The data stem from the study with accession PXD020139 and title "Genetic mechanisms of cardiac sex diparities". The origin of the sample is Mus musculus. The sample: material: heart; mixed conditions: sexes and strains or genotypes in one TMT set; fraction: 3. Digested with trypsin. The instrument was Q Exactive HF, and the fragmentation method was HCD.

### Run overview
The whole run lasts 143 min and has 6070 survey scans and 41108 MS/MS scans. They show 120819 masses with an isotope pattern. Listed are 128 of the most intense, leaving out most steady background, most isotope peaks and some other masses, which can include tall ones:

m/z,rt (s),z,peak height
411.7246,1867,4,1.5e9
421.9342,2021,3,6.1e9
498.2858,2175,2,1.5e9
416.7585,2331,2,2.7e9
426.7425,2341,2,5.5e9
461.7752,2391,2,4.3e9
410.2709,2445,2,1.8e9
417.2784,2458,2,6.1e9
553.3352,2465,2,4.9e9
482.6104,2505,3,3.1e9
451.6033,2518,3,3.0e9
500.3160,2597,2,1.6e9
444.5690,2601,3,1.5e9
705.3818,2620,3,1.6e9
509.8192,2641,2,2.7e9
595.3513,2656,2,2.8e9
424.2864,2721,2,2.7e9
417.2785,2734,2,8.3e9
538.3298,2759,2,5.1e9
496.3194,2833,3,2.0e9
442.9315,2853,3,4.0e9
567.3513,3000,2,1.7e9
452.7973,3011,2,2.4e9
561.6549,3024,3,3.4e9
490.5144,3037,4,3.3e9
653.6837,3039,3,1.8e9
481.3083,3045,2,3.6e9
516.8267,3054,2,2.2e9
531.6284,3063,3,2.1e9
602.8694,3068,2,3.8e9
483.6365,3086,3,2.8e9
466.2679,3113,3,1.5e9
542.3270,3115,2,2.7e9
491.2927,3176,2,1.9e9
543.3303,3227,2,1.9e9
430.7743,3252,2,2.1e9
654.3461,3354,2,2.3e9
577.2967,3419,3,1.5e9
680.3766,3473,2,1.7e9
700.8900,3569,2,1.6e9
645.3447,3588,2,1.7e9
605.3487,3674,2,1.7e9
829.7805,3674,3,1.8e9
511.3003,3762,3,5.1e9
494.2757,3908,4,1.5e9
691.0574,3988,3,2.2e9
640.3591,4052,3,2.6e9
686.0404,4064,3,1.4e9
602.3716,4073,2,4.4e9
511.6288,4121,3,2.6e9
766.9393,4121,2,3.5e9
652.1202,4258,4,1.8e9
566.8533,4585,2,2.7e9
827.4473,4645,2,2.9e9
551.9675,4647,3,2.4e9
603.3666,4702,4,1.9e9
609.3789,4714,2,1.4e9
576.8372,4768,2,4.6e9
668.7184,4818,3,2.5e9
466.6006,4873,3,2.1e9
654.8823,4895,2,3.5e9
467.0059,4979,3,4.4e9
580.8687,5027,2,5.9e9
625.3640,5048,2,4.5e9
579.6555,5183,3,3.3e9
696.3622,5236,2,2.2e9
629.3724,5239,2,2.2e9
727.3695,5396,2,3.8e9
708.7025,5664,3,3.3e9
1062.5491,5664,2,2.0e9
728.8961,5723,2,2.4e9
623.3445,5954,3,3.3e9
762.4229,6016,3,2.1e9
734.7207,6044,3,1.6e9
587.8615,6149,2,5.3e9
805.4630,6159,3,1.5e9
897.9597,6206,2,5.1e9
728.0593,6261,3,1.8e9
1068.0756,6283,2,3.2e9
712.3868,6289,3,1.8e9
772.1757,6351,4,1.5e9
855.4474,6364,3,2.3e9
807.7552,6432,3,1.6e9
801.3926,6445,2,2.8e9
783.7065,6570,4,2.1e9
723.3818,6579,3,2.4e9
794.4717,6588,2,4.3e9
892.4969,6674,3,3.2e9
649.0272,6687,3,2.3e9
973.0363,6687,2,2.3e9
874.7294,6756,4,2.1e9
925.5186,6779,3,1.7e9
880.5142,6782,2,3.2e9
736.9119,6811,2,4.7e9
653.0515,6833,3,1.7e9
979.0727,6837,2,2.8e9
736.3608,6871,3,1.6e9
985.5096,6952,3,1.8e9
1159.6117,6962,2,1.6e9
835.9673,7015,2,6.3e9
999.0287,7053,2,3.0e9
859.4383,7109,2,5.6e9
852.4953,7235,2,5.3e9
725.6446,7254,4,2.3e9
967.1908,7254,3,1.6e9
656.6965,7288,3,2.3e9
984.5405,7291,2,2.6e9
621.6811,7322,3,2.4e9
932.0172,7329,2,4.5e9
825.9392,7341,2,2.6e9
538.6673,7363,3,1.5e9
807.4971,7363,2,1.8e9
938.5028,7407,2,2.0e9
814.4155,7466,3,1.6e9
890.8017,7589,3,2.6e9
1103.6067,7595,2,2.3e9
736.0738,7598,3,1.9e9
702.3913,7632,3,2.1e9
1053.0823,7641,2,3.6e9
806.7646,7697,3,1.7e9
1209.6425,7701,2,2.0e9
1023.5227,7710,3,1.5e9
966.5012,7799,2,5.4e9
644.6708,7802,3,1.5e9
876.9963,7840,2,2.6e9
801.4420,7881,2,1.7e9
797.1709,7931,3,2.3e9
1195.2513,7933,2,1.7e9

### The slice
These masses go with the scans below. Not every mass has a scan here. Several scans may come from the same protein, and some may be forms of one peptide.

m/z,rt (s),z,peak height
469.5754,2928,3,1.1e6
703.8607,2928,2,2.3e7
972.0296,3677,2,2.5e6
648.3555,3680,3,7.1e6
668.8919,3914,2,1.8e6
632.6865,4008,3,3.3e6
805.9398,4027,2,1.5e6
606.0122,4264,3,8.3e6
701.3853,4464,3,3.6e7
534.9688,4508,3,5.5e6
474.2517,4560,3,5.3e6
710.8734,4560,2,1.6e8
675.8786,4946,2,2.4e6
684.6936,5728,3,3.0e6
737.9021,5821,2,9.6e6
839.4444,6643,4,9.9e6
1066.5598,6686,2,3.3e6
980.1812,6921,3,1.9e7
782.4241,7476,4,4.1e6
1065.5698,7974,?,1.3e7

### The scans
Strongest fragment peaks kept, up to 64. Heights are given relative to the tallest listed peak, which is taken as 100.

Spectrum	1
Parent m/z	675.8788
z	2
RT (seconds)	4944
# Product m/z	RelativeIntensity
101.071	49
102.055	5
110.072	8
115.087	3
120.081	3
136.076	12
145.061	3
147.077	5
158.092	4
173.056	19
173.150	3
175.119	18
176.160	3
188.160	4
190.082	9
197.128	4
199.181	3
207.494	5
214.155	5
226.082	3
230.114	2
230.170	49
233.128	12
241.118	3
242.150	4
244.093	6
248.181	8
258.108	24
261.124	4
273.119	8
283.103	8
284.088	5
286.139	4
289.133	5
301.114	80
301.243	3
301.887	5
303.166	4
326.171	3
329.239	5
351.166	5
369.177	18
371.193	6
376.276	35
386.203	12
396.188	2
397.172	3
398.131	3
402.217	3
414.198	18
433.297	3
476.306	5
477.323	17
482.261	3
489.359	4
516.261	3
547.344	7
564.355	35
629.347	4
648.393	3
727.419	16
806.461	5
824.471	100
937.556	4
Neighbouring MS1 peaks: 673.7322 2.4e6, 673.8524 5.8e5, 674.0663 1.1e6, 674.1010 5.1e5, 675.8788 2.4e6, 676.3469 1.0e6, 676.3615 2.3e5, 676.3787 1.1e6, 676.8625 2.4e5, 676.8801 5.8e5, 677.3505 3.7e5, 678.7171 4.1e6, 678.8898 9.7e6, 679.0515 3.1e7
Peak annotations: y1 +K(tmt) 376.276, y2 +T 477.323, y3 +S 564.355, y4 +Y 727.419, y5 +P 824.471, y6 +I 937.556, b2 +GD 173.056, b3 +Q 301.114, b4 +L 414.198, y5-H2O 806.461, b3-H2O 283.103, b3-NH3 284.088, b4-H2O 396.188, b4-NH3 397.172, a2 145.061, a3 273.119, a4 386.203, int(QL-CO) 214.155, int(PY-CO) 233.128, int(QL) 242.150, int(DQ) 244.093, int(PY) 261.124, imm(Q) 101.071, imm(Y) 136.076, intact tag 230.170
Suggested sequence: GDQLIPYSTK(tmt)
How sure: almost certain
Other candidates: none close

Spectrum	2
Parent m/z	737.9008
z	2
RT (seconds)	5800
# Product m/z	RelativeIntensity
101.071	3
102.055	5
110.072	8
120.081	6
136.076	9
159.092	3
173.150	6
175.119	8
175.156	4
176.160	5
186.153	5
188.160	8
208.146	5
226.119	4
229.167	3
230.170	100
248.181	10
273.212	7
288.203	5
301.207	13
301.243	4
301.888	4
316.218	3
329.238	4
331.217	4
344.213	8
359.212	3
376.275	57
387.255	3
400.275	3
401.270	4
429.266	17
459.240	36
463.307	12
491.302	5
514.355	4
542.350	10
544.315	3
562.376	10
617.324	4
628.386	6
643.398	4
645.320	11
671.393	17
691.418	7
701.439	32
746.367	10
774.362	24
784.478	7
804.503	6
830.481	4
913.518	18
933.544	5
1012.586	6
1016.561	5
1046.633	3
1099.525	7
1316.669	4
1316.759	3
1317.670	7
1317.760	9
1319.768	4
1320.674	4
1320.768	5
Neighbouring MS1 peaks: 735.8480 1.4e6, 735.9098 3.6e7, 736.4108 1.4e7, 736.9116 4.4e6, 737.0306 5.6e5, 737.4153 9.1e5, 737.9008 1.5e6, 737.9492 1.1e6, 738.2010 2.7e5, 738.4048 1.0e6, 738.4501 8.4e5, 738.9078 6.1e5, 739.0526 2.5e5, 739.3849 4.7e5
Peak annotations: y1 +K(tmt) 376.275, y2 +D 491.302, y4 +PL 701.439, y5 +E 830.481, y6 +W 1016.561, b1 +(tmt)-N 344.213, b2 +D 459.240, b3 +W 645.320, b4 +E 774.362, b7 +PLD 1099.525, a1 316.218, a3 617.324, a4 746.367, imm(E) 102.055, imm(W) 159.092, intact tag 230.170
Suggested sequence: (tmt)-NDWEPLDK(tmt)
How sure: almost certain
Other candidates: none close

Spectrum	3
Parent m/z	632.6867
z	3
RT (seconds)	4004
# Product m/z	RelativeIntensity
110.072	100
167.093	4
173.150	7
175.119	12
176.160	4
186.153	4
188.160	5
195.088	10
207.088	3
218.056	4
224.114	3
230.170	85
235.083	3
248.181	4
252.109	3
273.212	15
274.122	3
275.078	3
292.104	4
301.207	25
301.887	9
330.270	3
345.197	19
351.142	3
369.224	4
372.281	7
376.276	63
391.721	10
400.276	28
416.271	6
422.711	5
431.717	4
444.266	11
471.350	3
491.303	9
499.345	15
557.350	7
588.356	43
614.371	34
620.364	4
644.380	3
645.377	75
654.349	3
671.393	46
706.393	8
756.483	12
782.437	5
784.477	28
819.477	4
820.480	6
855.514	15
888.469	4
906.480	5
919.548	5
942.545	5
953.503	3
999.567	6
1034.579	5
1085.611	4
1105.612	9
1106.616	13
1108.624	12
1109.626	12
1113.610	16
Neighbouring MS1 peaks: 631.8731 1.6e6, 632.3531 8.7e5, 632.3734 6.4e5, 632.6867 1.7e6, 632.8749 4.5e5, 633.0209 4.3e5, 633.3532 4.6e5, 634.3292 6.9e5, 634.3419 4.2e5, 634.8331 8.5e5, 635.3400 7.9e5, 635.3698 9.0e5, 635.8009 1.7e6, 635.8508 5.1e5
Peak annotations: y1 +K(tmt) 376.276, y2 +D 491.303, y3 +P 588.356, y4 +G 645.377, y5 +H 782.437, y5^2+ 391.721, y7 +GN 953.503, b1 +(tmt)-A 301.207, b2 +V 400.276, b3 +V 499.345, b4 +N(deam) 614.371, b5 +G 671.393, b6 +L 784.477, b7 +A 855.514, b8 +S 942.545, b9 +G 999.567, b10 +N 1113.610, b12^2+ +HG 654.349, a1 273.212, a2 372.281, a3 471.350, a6 756.483, a10 1085.611, int(HG-CO) 167.093, int(HG) 195.088, int(NH-CO) 224.114, int(NH) 252.109, imm(H) 110.072, intact tag 230.170
Suggested sequence: (tmt)-AVVN(deam)GLASGNHGPDK(tmt) selected as M+1
How sure: highly likely
Other candidates: none close

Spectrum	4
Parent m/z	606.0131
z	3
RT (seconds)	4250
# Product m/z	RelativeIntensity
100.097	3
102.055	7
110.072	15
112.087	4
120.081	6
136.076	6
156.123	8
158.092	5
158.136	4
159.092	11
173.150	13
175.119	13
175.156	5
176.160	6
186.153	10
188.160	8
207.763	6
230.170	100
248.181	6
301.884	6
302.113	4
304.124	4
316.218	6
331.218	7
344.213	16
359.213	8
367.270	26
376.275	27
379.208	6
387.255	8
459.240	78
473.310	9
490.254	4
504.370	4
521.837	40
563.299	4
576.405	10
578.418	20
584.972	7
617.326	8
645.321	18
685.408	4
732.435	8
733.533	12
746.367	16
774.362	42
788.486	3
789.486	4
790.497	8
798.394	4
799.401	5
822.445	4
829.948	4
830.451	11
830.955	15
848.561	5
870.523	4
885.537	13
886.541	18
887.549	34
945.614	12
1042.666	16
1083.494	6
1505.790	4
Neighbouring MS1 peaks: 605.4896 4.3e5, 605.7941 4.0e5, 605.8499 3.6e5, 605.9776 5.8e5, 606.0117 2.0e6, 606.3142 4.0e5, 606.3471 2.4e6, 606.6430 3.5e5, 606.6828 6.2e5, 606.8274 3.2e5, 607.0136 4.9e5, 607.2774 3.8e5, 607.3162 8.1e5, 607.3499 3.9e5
Peak annotations: y1 +K(tmt) 376.275, y2 +K(tmt) 733.533, y2^2+ 367.270, y3 +D 848.561, y4 +P 945.614, y4^2+ 473.310, y5 +P 1042.666, y5^2+ 521.837, b1 +(tmt)-N 344.213, b2 +D 459.240, b3 +W 645.321, b4 +E 774.362, b7 +PPD 1083.494, a1 316.218, a3 617.326, a4 746.367, int(DW) 302.113, imm(E) 102.055, imm(W) 159.092, intact tag 230.170
Suggested sequence: (tmt)-NDWEPPDK(tmt)K(tmt)
How sure: almost certain
Other candidates: none close

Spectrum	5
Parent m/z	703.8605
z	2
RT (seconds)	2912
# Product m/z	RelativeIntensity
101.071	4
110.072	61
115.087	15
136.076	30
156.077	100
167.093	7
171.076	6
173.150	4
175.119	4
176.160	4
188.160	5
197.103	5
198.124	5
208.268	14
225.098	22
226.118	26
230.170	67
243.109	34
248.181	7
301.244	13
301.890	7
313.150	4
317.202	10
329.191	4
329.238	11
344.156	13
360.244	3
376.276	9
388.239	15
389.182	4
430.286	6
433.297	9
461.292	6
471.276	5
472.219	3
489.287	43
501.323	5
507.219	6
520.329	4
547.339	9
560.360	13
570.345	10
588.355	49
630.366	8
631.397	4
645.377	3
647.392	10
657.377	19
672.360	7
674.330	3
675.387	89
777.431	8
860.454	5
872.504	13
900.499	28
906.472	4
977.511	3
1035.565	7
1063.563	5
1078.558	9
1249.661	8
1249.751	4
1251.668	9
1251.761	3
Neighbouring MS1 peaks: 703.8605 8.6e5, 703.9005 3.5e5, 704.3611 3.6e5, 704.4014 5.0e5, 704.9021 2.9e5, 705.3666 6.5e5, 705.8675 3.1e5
Peak annotations: y1 +H 156.077, y2 +S 243.109, y3 +T 344.156, y4 +Y 507.219, b1 +(tmt)-S 317.202, b2 +A 388.239, b3 +T 489.287, b4 +V 588.355, b5 +S 675.387, b7 +PQ 900.499, b8 +Y 1063.563, y2-H2O 225.098, b3-H2O 471.276, b4-H2O 570.345, b5-H2O 657.377, a2 360.244, a3 461.292, a4 560.360, a5 647.392, a7 872.504, a8 1035.565, int(PQ-CO) 198.124, int(PQ) 226.118, int(SPQ) 313.150, int(PQY) 389.182, imm(Q) 101.071, imm(H) 110.072, imm(Y) 136.076, intact tag 230.170
Suggested sequence: (tmt)-SATVSPQYTSH
How sure: almost certain
Other candidates: none close

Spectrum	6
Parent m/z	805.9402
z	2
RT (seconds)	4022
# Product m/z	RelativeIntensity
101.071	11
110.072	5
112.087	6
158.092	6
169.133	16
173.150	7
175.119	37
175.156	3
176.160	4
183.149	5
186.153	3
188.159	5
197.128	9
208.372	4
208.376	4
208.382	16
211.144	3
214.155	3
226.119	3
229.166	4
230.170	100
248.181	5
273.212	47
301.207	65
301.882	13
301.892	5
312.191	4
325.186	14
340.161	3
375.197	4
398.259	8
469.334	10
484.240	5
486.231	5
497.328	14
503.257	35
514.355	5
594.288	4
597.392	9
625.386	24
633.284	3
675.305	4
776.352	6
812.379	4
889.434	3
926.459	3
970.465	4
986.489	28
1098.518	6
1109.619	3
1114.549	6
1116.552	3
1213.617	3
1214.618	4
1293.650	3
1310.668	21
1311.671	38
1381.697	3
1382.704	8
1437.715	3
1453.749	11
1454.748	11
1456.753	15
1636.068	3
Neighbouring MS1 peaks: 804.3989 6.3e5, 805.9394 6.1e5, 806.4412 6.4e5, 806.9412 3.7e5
Peak annotations: y1 +R 175.119, y3 +AE 375.197, y4 +Q 503.257, y6 +GD 675.305, y7 +T 776.352, y8 +L 889.434, y9 +P 986.489, y10 +Q 1114.549, y11 +V 1213.617, y12 +P 1310.668, b1 +(tmt)-A 301.207, b2 +P 398.259, b3 +V 497.328, b4 +Q 625.386, y1-NH3 158.092, y4-NH3 486.231, y12-NH3 1293.650, a1 273.212, a3 469.334, a4 597.392, int(PV-CO) 169.133, int(PL-CO) 183.149, int(PV) 197.128, int(PL) 211.144, int(QP) 226.119, int(PLT) 312.191, int(PVQ) 325.186, int(PLTGD) 484.240, imm(Q) 101.071, imm(R-NH3) 112.087, intact tag 230.170, y11 13C 1214.618
Suggested sequence: (tmt)-APVQPLTGDQAER
How sure: almost certain
Other candidates: none close

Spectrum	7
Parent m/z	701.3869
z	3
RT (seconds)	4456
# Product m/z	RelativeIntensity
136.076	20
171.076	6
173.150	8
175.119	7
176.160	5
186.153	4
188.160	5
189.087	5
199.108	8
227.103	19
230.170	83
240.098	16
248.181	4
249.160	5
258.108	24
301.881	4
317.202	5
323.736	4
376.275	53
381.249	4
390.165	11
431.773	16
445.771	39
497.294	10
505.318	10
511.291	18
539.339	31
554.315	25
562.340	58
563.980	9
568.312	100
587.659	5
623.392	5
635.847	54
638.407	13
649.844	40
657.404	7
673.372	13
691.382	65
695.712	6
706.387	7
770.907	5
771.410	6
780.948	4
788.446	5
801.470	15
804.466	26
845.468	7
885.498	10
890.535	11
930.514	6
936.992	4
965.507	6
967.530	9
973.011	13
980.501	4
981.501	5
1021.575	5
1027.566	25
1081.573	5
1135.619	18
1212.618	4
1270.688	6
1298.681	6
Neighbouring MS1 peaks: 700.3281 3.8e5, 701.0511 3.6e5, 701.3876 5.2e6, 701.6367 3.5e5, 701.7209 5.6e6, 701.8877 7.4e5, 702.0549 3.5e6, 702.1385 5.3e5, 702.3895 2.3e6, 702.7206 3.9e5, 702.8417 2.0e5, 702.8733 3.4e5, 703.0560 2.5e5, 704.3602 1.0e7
Peak annotations: y1 +K(tmt) 376.275, y2 +E 505.318, y3 +G 562.340, y4 +E 691.382, y5 +I 804.466, y6 +Y 967.530, y7 +N 1081.573, y8 +M 1212.618, b1 +(tmt)-S 317.202, b3^2+ +K(tmt)S 381.249, b4 +E 890.535, b4^2+ 445.771, b5 +M 1021.575, b5^2+ 511.291, b6 +N 1135.619, b6^2+ 568.312, b7 +Y 1298.681, b7^2+ 649.844, b8^2+ +I 706.387, b9^2+ +E 770.907, y4-H2O 673.372, a7 1270.688, p-NH3^3+ 695.712, imm(Y) 136.076, intact tag 230.170, b9^2+ 13C 771.410
Suggested sequence: (tmt)-SK(tmt)SEMNYIEGEK(tmt)
How sure: almost certain
Other candidates: none close

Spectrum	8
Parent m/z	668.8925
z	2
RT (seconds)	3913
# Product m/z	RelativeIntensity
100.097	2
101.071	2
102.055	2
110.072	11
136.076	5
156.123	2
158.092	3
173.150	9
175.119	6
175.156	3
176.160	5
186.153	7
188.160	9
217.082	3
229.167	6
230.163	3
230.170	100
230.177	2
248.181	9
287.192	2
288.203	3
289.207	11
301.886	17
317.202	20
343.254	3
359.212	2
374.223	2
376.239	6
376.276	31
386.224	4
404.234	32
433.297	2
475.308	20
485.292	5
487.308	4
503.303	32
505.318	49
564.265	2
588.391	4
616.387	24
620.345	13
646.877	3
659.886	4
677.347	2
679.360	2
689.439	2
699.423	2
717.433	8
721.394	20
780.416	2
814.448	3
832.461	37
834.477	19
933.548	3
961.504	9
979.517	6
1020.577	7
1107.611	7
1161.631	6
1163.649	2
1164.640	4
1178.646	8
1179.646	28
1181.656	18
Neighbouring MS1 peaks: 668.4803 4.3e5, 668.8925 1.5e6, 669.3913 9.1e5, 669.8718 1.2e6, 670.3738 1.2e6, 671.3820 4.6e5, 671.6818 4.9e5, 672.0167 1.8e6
Peak annotations: y1 +K(tmt) 376.276, y2 +E 505.318, y3 +N(deam) 620.345, y4 +T 721.394, y5 +L 834.477, y6 +V 933.548, y7 +S 1020.577, b1 +(tmt)-S 317.202, b2 +S 404.234, b3 +V 503.303, b4 +L 616.387, b5 +T 717.433, b6 +N(deam) 832.461, b7 +E 961.504, y2-H2O 487.308, b2-H2O 386.224, b3-H2O 485.292, b5-H2O 699.423, b6-H2O 814.448, a1 289.207, a2 376.239, a3 475.308, a4 588.391, a5 689.439, p-H2O^2+ 659.886, int(TN(deam)) 217.082, imm(E) 102.055, intact tag 230.170
Suggested sequence: (tmt)-SSVLTN(deam)EK(tmt)
How sure: almost certain
Other candidates: none close

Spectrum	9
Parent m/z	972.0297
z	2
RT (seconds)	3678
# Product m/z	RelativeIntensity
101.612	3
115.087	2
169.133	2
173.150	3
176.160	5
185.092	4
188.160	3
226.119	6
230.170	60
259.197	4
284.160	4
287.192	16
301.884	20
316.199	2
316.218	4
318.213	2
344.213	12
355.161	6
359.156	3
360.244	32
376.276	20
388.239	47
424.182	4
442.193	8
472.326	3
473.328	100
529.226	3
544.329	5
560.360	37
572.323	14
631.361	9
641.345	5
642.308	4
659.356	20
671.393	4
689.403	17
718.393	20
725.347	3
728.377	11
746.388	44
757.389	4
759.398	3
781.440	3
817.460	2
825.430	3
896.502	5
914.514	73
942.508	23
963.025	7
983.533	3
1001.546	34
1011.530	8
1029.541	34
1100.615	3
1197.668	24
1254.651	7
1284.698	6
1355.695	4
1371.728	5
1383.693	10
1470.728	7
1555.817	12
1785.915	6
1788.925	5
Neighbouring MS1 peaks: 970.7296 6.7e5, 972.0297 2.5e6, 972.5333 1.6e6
Peak annotations: y1 +K(tmt) 376.276, y2 +P 473.328, y3 +S 560.360, y4 +E 689.403, y5 +Q 817.460, y6 +P 914.514, y7 +S 1001.546, y8 +V 1100.615, y9 +P 1197.668, y10 +S 1284.698, y11 +S 1371.728, y13 +PS 1555.817, b1 +(tmt)-G 287.192, b2 +T 388.239, b4 +PS 572.323, b5 +S 659.356, b6 +S 746.388, b8 +PV 942.508, b9 +S 1029.541, b11 +PQ 1254.651, b12 +E 1383.693, b13 +S 1470.728, y4-H2O 671.393, y6-H2O 896.502, y7-H2O 983.533, b5-H2O 641.345, b6-H2O 728.377, b7-H2O 825.430, b9-H2O 1011.530, a1 259.197, a2 360.244, a4 544.329, a5 631.361, a6 718.393, a12 1355.695, p-H2O^2+ 963.025, int(PS) 185.092, int(PQ) 226.119, int(SPV) 284.160, int(PQE) 355.161, int(PSSS) 359.156, int(SPQE) 442.193, intact tag 230.170
Suggested sequence: (tmt)-GTPSSSPVSPQESPK(tmt)
How sure: almost certain
Other candidates: none close

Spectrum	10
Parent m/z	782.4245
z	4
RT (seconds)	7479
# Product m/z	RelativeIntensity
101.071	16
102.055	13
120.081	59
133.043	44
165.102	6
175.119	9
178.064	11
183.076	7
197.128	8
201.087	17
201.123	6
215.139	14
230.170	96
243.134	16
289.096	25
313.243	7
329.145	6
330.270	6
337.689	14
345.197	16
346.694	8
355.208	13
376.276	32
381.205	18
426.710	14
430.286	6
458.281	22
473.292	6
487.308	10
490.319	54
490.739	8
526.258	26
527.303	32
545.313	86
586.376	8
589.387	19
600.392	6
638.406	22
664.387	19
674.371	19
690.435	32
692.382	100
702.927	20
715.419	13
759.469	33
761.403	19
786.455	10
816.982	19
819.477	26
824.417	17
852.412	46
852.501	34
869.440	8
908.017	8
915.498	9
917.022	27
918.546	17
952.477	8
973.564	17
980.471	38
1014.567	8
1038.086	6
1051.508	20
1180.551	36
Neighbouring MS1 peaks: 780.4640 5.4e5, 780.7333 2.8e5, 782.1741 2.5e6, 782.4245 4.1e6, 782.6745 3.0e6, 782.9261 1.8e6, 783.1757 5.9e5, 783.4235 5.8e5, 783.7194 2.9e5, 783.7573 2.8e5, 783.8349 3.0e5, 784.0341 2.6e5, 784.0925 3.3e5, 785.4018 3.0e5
Peak annotations: y1 +K(tmt) 376.276, y2 +N 490.319, y3 +V 589.387, y4 +T 690.435, y5 +E 819.477, y6 +V 918.546, y7^2+ +K(tmt) 638.406, y8^2+ +E 702.927, y9^2+ +L 759.469, y10^2+ +D 816.982, y11^2+ +A 852.501, y12^2+ +E 917.022, y13^2+ +L 973.564, y14^2+ +E 1038.086, b1 +(tmt)-D 345.197, b2 +L 458.281, b3 +S 545.313, b4 +F 692.382, b5 +C(cam) 852.412, b6 +Q 980.471, b7 +A 1051.508, b8 +E 1180.551, y2-NH3 473.292, y12-H2O^2+ 908.017, b3-H2O 527.303, b4-H2O 674.371, a2 430.286, a4 664.387, a5 824.417, a6 952.477, int(AE-H2O) 183.076, int(AE) 201.087, int(LS) 201.123, int(EL-CO) 215.139, int(EL) 243.134, int(C(cam)Q) 289.096, int(QAE) 329.145, int(EK(tmt)) 487.308, int(EK(tmt)V) 586.376, int(LEK(tmt)) 600.392, int(DLEK(tmt)) 715.419, imm(Q) 101.071, imm(E) 102.055, imm(F) 120.081, imm(C(cam)) 133.043, intact tag 230.170
Suggested sequence: (tmt)-DLSFC(cam)QAELEADLEK(tmt)VETVNK(tmt) selected as M+1
How sure: almost certain
Other candidates: none close

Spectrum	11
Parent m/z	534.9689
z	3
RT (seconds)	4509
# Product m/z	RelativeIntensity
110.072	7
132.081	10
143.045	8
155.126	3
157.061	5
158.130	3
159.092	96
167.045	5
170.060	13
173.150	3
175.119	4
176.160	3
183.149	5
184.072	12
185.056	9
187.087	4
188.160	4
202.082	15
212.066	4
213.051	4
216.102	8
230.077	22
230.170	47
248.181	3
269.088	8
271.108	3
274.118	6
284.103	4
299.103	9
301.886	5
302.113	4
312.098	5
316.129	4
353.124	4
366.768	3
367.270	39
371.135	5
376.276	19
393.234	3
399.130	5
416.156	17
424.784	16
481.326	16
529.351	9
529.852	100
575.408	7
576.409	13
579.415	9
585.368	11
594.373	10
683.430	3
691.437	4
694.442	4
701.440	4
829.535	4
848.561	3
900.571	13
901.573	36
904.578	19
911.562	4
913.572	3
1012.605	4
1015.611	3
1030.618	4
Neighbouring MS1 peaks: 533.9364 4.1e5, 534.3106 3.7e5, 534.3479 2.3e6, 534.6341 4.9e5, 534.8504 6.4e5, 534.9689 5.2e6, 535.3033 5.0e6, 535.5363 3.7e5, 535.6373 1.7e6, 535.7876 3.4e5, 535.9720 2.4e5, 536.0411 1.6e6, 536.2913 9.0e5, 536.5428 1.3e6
Peak annotations: y1 +K(tmt) 376.276, y2^2+ +K(tmt) 367.270, y3 +D 848.561, y3^2+ 424.784, y4^2+ +L 481.326, y5^2+ +P 529.852, y6^2+ +E 594.373, b2 +ND 230.077, b3 +W 416.156, y6-H2O^2+ 585.368, b2-H2O 212.066, b2-NH3 213.051, b3-NH3 399.130, a2 202.082, int(DW-CO) 274.118, int(DW) 302.113, int(WE) 316.129, int(PLDK(tmt)) 683.430, imm(W) 159.092, intact tag 230.170
Suggested sequence: NDWEPLDK(tmt)K(tmt)
How sure: almost certain
Other candidates: none close

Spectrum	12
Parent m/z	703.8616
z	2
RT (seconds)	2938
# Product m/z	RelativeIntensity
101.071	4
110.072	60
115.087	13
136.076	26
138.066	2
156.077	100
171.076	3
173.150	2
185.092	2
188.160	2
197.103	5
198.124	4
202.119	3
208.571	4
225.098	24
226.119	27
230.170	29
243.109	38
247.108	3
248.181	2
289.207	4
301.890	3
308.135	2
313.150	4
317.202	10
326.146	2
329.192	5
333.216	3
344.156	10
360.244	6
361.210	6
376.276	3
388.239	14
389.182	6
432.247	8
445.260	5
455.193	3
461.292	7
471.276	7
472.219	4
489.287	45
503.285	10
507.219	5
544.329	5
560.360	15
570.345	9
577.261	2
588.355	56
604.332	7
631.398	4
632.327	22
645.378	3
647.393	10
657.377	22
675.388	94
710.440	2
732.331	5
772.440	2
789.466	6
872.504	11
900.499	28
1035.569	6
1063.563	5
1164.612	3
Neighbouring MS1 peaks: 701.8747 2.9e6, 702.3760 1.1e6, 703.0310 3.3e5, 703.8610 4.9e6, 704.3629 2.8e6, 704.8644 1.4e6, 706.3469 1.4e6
The same precursor as scan 5 and at about the same time. Recurring here: scan 5's b4, b5, b7, b8, y1, y2, y3 and y4.
Peak annotations: y1 +H 156.077, y2 +S 243.109, y3 +T 344.156, y4 +Y 507.219, y6 +PQ 732.331, b1 +(tmt)-S 317.202, b2 +A 388.239, b3 +T 489.287, b4 +V 588.355, b5 +S 675.388, b6 +P 772.440, b7 +Q 900.499, b8 +Y 1063.563, b9 +T 1164.612, y1-H2O 138.066, y2-H2O 225.098, y3-H2O 326.146, b3-H2O 471.276, b4-H2O 570.345, b5-H2O 657.377, a1 289.207, a2 360.244, a3 461.292, a4 560.360, a5 647.393, a7 872.504, a8 1035.569, int(SP) 185.092, int(PQ-CO) 198.124, int(PQ) 226.119, int(SPQ) 313.150, int(PQY) 389.182, int(PQYTS) 577.261, imm(Q) 101.071, imm(H) 110.072, imm(Y) 136.076, intact tag 230.170
Suggested sequence: (tmt)-SATVSPQYTSH
How sure: almost certain
Other candidates: none close

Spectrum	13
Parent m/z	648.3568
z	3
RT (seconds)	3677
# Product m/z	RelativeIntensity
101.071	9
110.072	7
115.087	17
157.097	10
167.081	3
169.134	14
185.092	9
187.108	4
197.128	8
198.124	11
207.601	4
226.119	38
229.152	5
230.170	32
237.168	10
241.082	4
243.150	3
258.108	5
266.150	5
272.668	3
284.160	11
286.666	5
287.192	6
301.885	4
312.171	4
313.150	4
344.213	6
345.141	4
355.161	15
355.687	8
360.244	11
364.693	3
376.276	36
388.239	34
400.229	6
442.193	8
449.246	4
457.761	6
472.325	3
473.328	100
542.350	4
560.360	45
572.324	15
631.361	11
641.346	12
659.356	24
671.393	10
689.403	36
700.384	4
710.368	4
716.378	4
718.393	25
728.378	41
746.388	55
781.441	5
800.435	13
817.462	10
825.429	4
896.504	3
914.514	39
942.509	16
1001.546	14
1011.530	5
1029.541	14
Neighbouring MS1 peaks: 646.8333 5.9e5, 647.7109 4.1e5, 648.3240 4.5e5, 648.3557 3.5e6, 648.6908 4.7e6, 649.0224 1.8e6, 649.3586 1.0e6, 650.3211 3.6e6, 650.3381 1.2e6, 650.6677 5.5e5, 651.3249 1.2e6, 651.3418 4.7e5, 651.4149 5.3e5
The same neutral mass as scan 9, at another charge and at about the same time. Recurring here: scan 9's b9, y1, y2, y3, y4, y5, y6 and y7.
Peak annotations: y1 +K(tmt) 376.276, y2 +P 473.328, y2^2+ 237.168, y3 +S 560.360, y4 +E 689.403, y5 +Q 817.462, y6 +P 914.514, y6^2+ 457.761, y7 +S 1001.546, b1 +(tmt)-G 287.192, b2 +T 388.239, b4 +PS 572.324, b5 +S 659.356, b6 +S 746.388, b8 +PV 942.509, b9 +S 1029.541, y3-H2O 542.350, y4-H2O 671.393, y5-NH3 800.435, y5-H2O^2+ 400.229, y6-H2O 896.504, y6-NH3^2+ 449.246, b5-H2O 641.346, b6-H2O 728.378, b7-H2O 825.429, b9-H2O 1011.530, a2 360.244, a5 631.361, a6 718.393, int(PS-CO) 157.097, int(PS-H2O) 167.081, int(PV-CO) 169.134, int(PS) 185.092, int(VS) 187.108, int(PV) 197.128, int(PQ-CO) 198.124, int(PQ) 226.119, int(QE) 258.108, int(SPV-H2O) 266.150, int(SPV) 284.160, int(SPQ) 313.150, int(QES) 345.141, int(PQE) 355.161, int(SPQE) 442.193, imm(Q) 101.071, intact tag 230.170
Suggested sequence: (tmt)-GTPSSSPVSPQESPK(tmt)
How sure: almost certain
Other candidates: none close

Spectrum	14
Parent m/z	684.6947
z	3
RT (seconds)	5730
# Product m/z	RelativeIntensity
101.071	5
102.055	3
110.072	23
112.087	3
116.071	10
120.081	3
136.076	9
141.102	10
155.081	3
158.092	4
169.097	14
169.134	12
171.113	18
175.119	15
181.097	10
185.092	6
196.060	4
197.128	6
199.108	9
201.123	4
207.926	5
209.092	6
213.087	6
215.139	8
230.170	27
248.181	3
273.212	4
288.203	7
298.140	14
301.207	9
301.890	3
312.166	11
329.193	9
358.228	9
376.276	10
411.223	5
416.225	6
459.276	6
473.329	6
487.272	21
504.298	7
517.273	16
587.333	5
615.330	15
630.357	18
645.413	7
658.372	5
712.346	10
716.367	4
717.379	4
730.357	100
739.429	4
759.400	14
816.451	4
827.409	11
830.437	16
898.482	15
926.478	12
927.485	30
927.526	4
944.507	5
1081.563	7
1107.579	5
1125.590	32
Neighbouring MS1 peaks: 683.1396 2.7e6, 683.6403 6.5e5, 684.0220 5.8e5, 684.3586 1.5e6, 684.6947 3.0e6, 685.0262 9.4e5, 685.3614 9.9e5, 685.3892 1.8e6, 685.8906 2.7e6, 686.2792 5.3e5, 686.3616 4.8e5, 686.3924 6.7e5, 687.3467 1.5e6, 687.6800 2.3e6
Peak annotations: y1 +R 175.119, y3 +PG 329.193, y4 +S 416.225, y5 +T 517.273, y6 +L 630.357, y7 +E 759.400, y8 +A 830.437, y9 +P 927.485, y11 +PT 1125.590, b1 +(tmt)-A 301.207, b2 +G 358.228, b3 +E 487.272, b4 +Q 615.330, b5 +D 730.357, b6 +P 827.409, b7 +V 926.478, y1-NH3 158.092, y3-NH3 312.166, y11-H2O 1107.579, b5-H2O 712.346, a1 273.212, a3 459.276, a4 587.333, a7 898.482, int(PA-CO) 141.102, int(PG) 155.081, int(PA) 169.097, int(PV-CO) 169.134, int(PT-CO) 171.113, int(PT-H2O) 181.097, int(SP) 185.092, int(PV) 197.128, int(PT) 199.108, int(DP) 213.087, int(LT) 215.139, int(PAE) 298.140, int(PAEL) 411.223, imm(Q) 101.071, imm(E) 102.055, imm(R-NH3) 112.087, intact tag 230.170
Suggested sequence: (tmt)-AGEQDPVPTPAELTSPGR selected as M+1
How sure: almost certain
Other candidates: none close

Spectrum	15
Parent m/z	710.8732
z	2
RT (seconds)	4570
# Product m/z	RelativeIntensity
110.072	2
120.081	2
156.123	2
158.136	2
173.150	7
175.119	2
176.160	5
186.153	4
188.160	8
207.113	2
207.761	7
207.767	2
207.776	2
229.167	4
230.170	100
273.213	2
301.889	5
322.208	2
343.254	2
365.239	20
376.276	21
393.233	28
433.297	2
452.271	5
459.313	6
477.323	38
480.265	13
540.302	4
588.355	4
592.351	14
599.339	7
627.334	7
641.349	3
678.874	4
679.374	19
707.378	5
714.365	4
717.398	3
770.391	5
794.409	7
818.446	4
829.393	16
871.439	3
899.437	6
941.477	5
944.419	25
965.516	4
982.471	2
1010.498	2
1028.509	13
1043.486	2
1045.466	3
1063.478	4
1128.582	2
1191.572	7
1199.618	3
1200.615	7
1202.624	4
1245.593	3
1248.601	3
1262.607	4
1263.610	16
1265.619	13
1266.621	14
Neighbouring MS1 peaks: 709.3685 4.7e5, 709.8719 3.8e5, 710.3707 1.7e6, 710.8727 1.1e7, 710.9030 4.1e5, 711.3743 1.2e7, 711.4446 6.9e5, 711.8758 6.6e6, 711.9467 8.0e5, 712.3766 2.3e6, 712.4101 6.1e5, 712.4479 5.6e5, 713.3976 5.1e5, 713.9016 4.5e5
Peak annotations: y1 +K(tmt) 376.276, y2 +T 477.323, y3 +D 592.351, y4 +D 707.378, y5 +S 794.409, y6 +F 941.477, y7 +S 1028.509, b1 +(tmt)-Y 393.233, b2 +S 480.265, b3 +F 627.334, b4 +S 714.365, b5 +D 829.393, b6 +D 944.419, b7 +T 1045.466, y2-H2O 459.313, y7-H2O 1010.498, a1 365.239, a2 452.271, a3 599.339, imm(F) 120.081, intact tag 230.170
Suggested sequence: (tmt)-YSFSDDTK(tmt)
How sure: almost certain
Other candidates: none close

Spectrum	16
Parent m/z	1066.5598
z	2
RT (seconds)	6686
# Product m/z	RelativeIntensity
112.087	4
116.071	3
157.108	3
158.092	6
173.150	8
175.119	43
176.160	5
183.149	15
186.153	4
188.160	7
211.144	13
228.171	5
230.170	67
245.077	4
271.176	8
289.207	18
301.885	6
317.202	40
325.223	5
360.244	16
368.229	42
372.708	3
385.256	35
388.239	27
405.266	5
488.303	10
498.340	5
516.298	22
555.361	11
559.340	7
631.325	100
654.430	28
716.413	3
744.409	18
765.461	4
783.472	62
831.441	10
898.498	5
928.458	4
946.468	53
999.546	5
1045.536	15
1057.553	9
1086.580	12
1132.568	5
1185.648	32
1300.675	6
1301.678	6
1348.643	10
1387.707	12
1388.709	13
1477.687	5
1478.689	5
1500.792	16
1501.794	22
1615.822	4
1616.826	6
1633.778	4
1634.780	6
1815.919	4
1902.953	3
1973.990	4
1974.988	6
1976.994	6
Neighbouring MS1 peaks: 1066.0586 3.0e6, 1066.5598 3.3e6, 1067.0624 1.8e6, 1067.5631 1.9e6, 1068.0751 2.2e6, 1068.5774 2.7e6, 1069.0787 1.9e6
Peak annotations: y1 +R 175.119, y3 +PL 385.256, y4 +I 498.340, y5 +G 555.361, y6 +V 654.430, y7 +E 783.472, y8 +D 898.498, y9 +T 999.546, y10 +S 1086.580, y11 +V 1185.648, y12 +D 1300.675, y13 +S 1387.707, y14 +L 1500.792, y15 +D 1615.822, b1 +(tmt)-S 317.202, b2 +A 388.239, b3 +Q 516.298, b4 +D 631.325, b5 +L 744.409, b6 +S 831.441, b7 +D 946.468, b8 +V 1045.536, b9 +S 1132.568, b11 +TD 1348.643, b12 +E 1477.687, b14 +VG 1633.778, y1-H2O 157.108, y1-NH3 158.092, y2-NH3 271.176, y3-NH3 368.229, y7-H2O 765.461, b7-H2O 928.458, a1 289.207, a2 360.244, a3 488.303, a5 716.413, p-NH3^2+ 1057.553, int(IP-CO) 183.149, int(IP) 211.144, int(DE) 245.077, imm(R-NH3) 112.087, intact tag 230.170, y12 13C 1301.678, y13 13C 1388.709, b12 13C 1478.689, y14 13C 1501.794, y15 13C 1616.826, b14 13C 1634.780
Suggested sequence: (tmt)-SAQDLSDVSTDEVGIPLR selected as M+1
How sure: almost certain
Other candidates: none close

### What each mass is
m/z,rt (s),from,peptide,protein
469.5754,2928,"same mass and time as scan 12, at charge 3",(tmt)-SATVSPQYTSH,a variant or close relative of Sorbs1
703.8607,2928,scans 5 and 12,(tmt)-SATVSPQYTSH,a variant or close relative of Sorbs1
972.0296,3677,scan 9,(tmt)-GTPSSSPVSPQESPK(tmt),Sorbs1
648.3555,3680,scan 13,(tmt)-GTPSSSPVSPQESPK(tmt),Sorbs1
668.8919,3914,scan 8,(tmt)-SSVLTN(deam)EK(tmt),Sorbs1
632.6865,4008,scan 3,(tmt)-AVVN(deam)GLASGNHGPDK(tmt) selected as M+1,Sorbs1
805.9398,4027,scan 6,(tmt)-APVQPLTGDQAER,Palld
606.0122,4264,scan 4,(tmt)-NDWEPPDK(tmt)K(tmt),a variant or close relative of Sorbs1
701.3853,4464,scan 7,(tmt)-SK(tmt)SEMNYIEGEK(tmt),Sorbs1
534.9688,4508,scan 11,NDWEPLDK(tmt)K(tmt),Sorbs1
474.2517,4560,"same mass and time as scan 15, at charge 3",(tmt)-YSFSDDTK(tmt),Sorbs1
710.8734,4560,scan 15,(tmt)-YSFSDDTK(tmt),Sorbs1
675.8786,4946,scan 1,GDQLIPYSTK(tmt),Tmem43
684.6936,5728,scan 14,(tmt)-AGEQDPVPTPAELTSPGR selected as M+1,Sorbs1
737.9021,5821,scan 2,(tmt)-NDWEPLDK(tmt),Sorbs1
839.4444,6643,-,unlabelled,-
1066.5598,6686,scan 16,(tmt)-SAQDLSDVSTDEVGIPLR selected as M+1,Sorbs1
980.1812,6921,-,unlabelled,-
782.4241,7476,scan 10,(tmt)-DLSFC(cam)QAELEADLEK(tmt)VETVNK(tmt) selected as M+1,Sorbs1
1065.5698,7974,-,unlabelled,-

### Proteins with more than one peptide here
- Scans 2, 3, 4, 5, 7, 8, 9, 10, 11, 12, 13, 14, 15 and 16: 12 peptides of Sorbin and SH3 domain-containing protein 1 (Sorbs1, Q62417) or of its close relatives.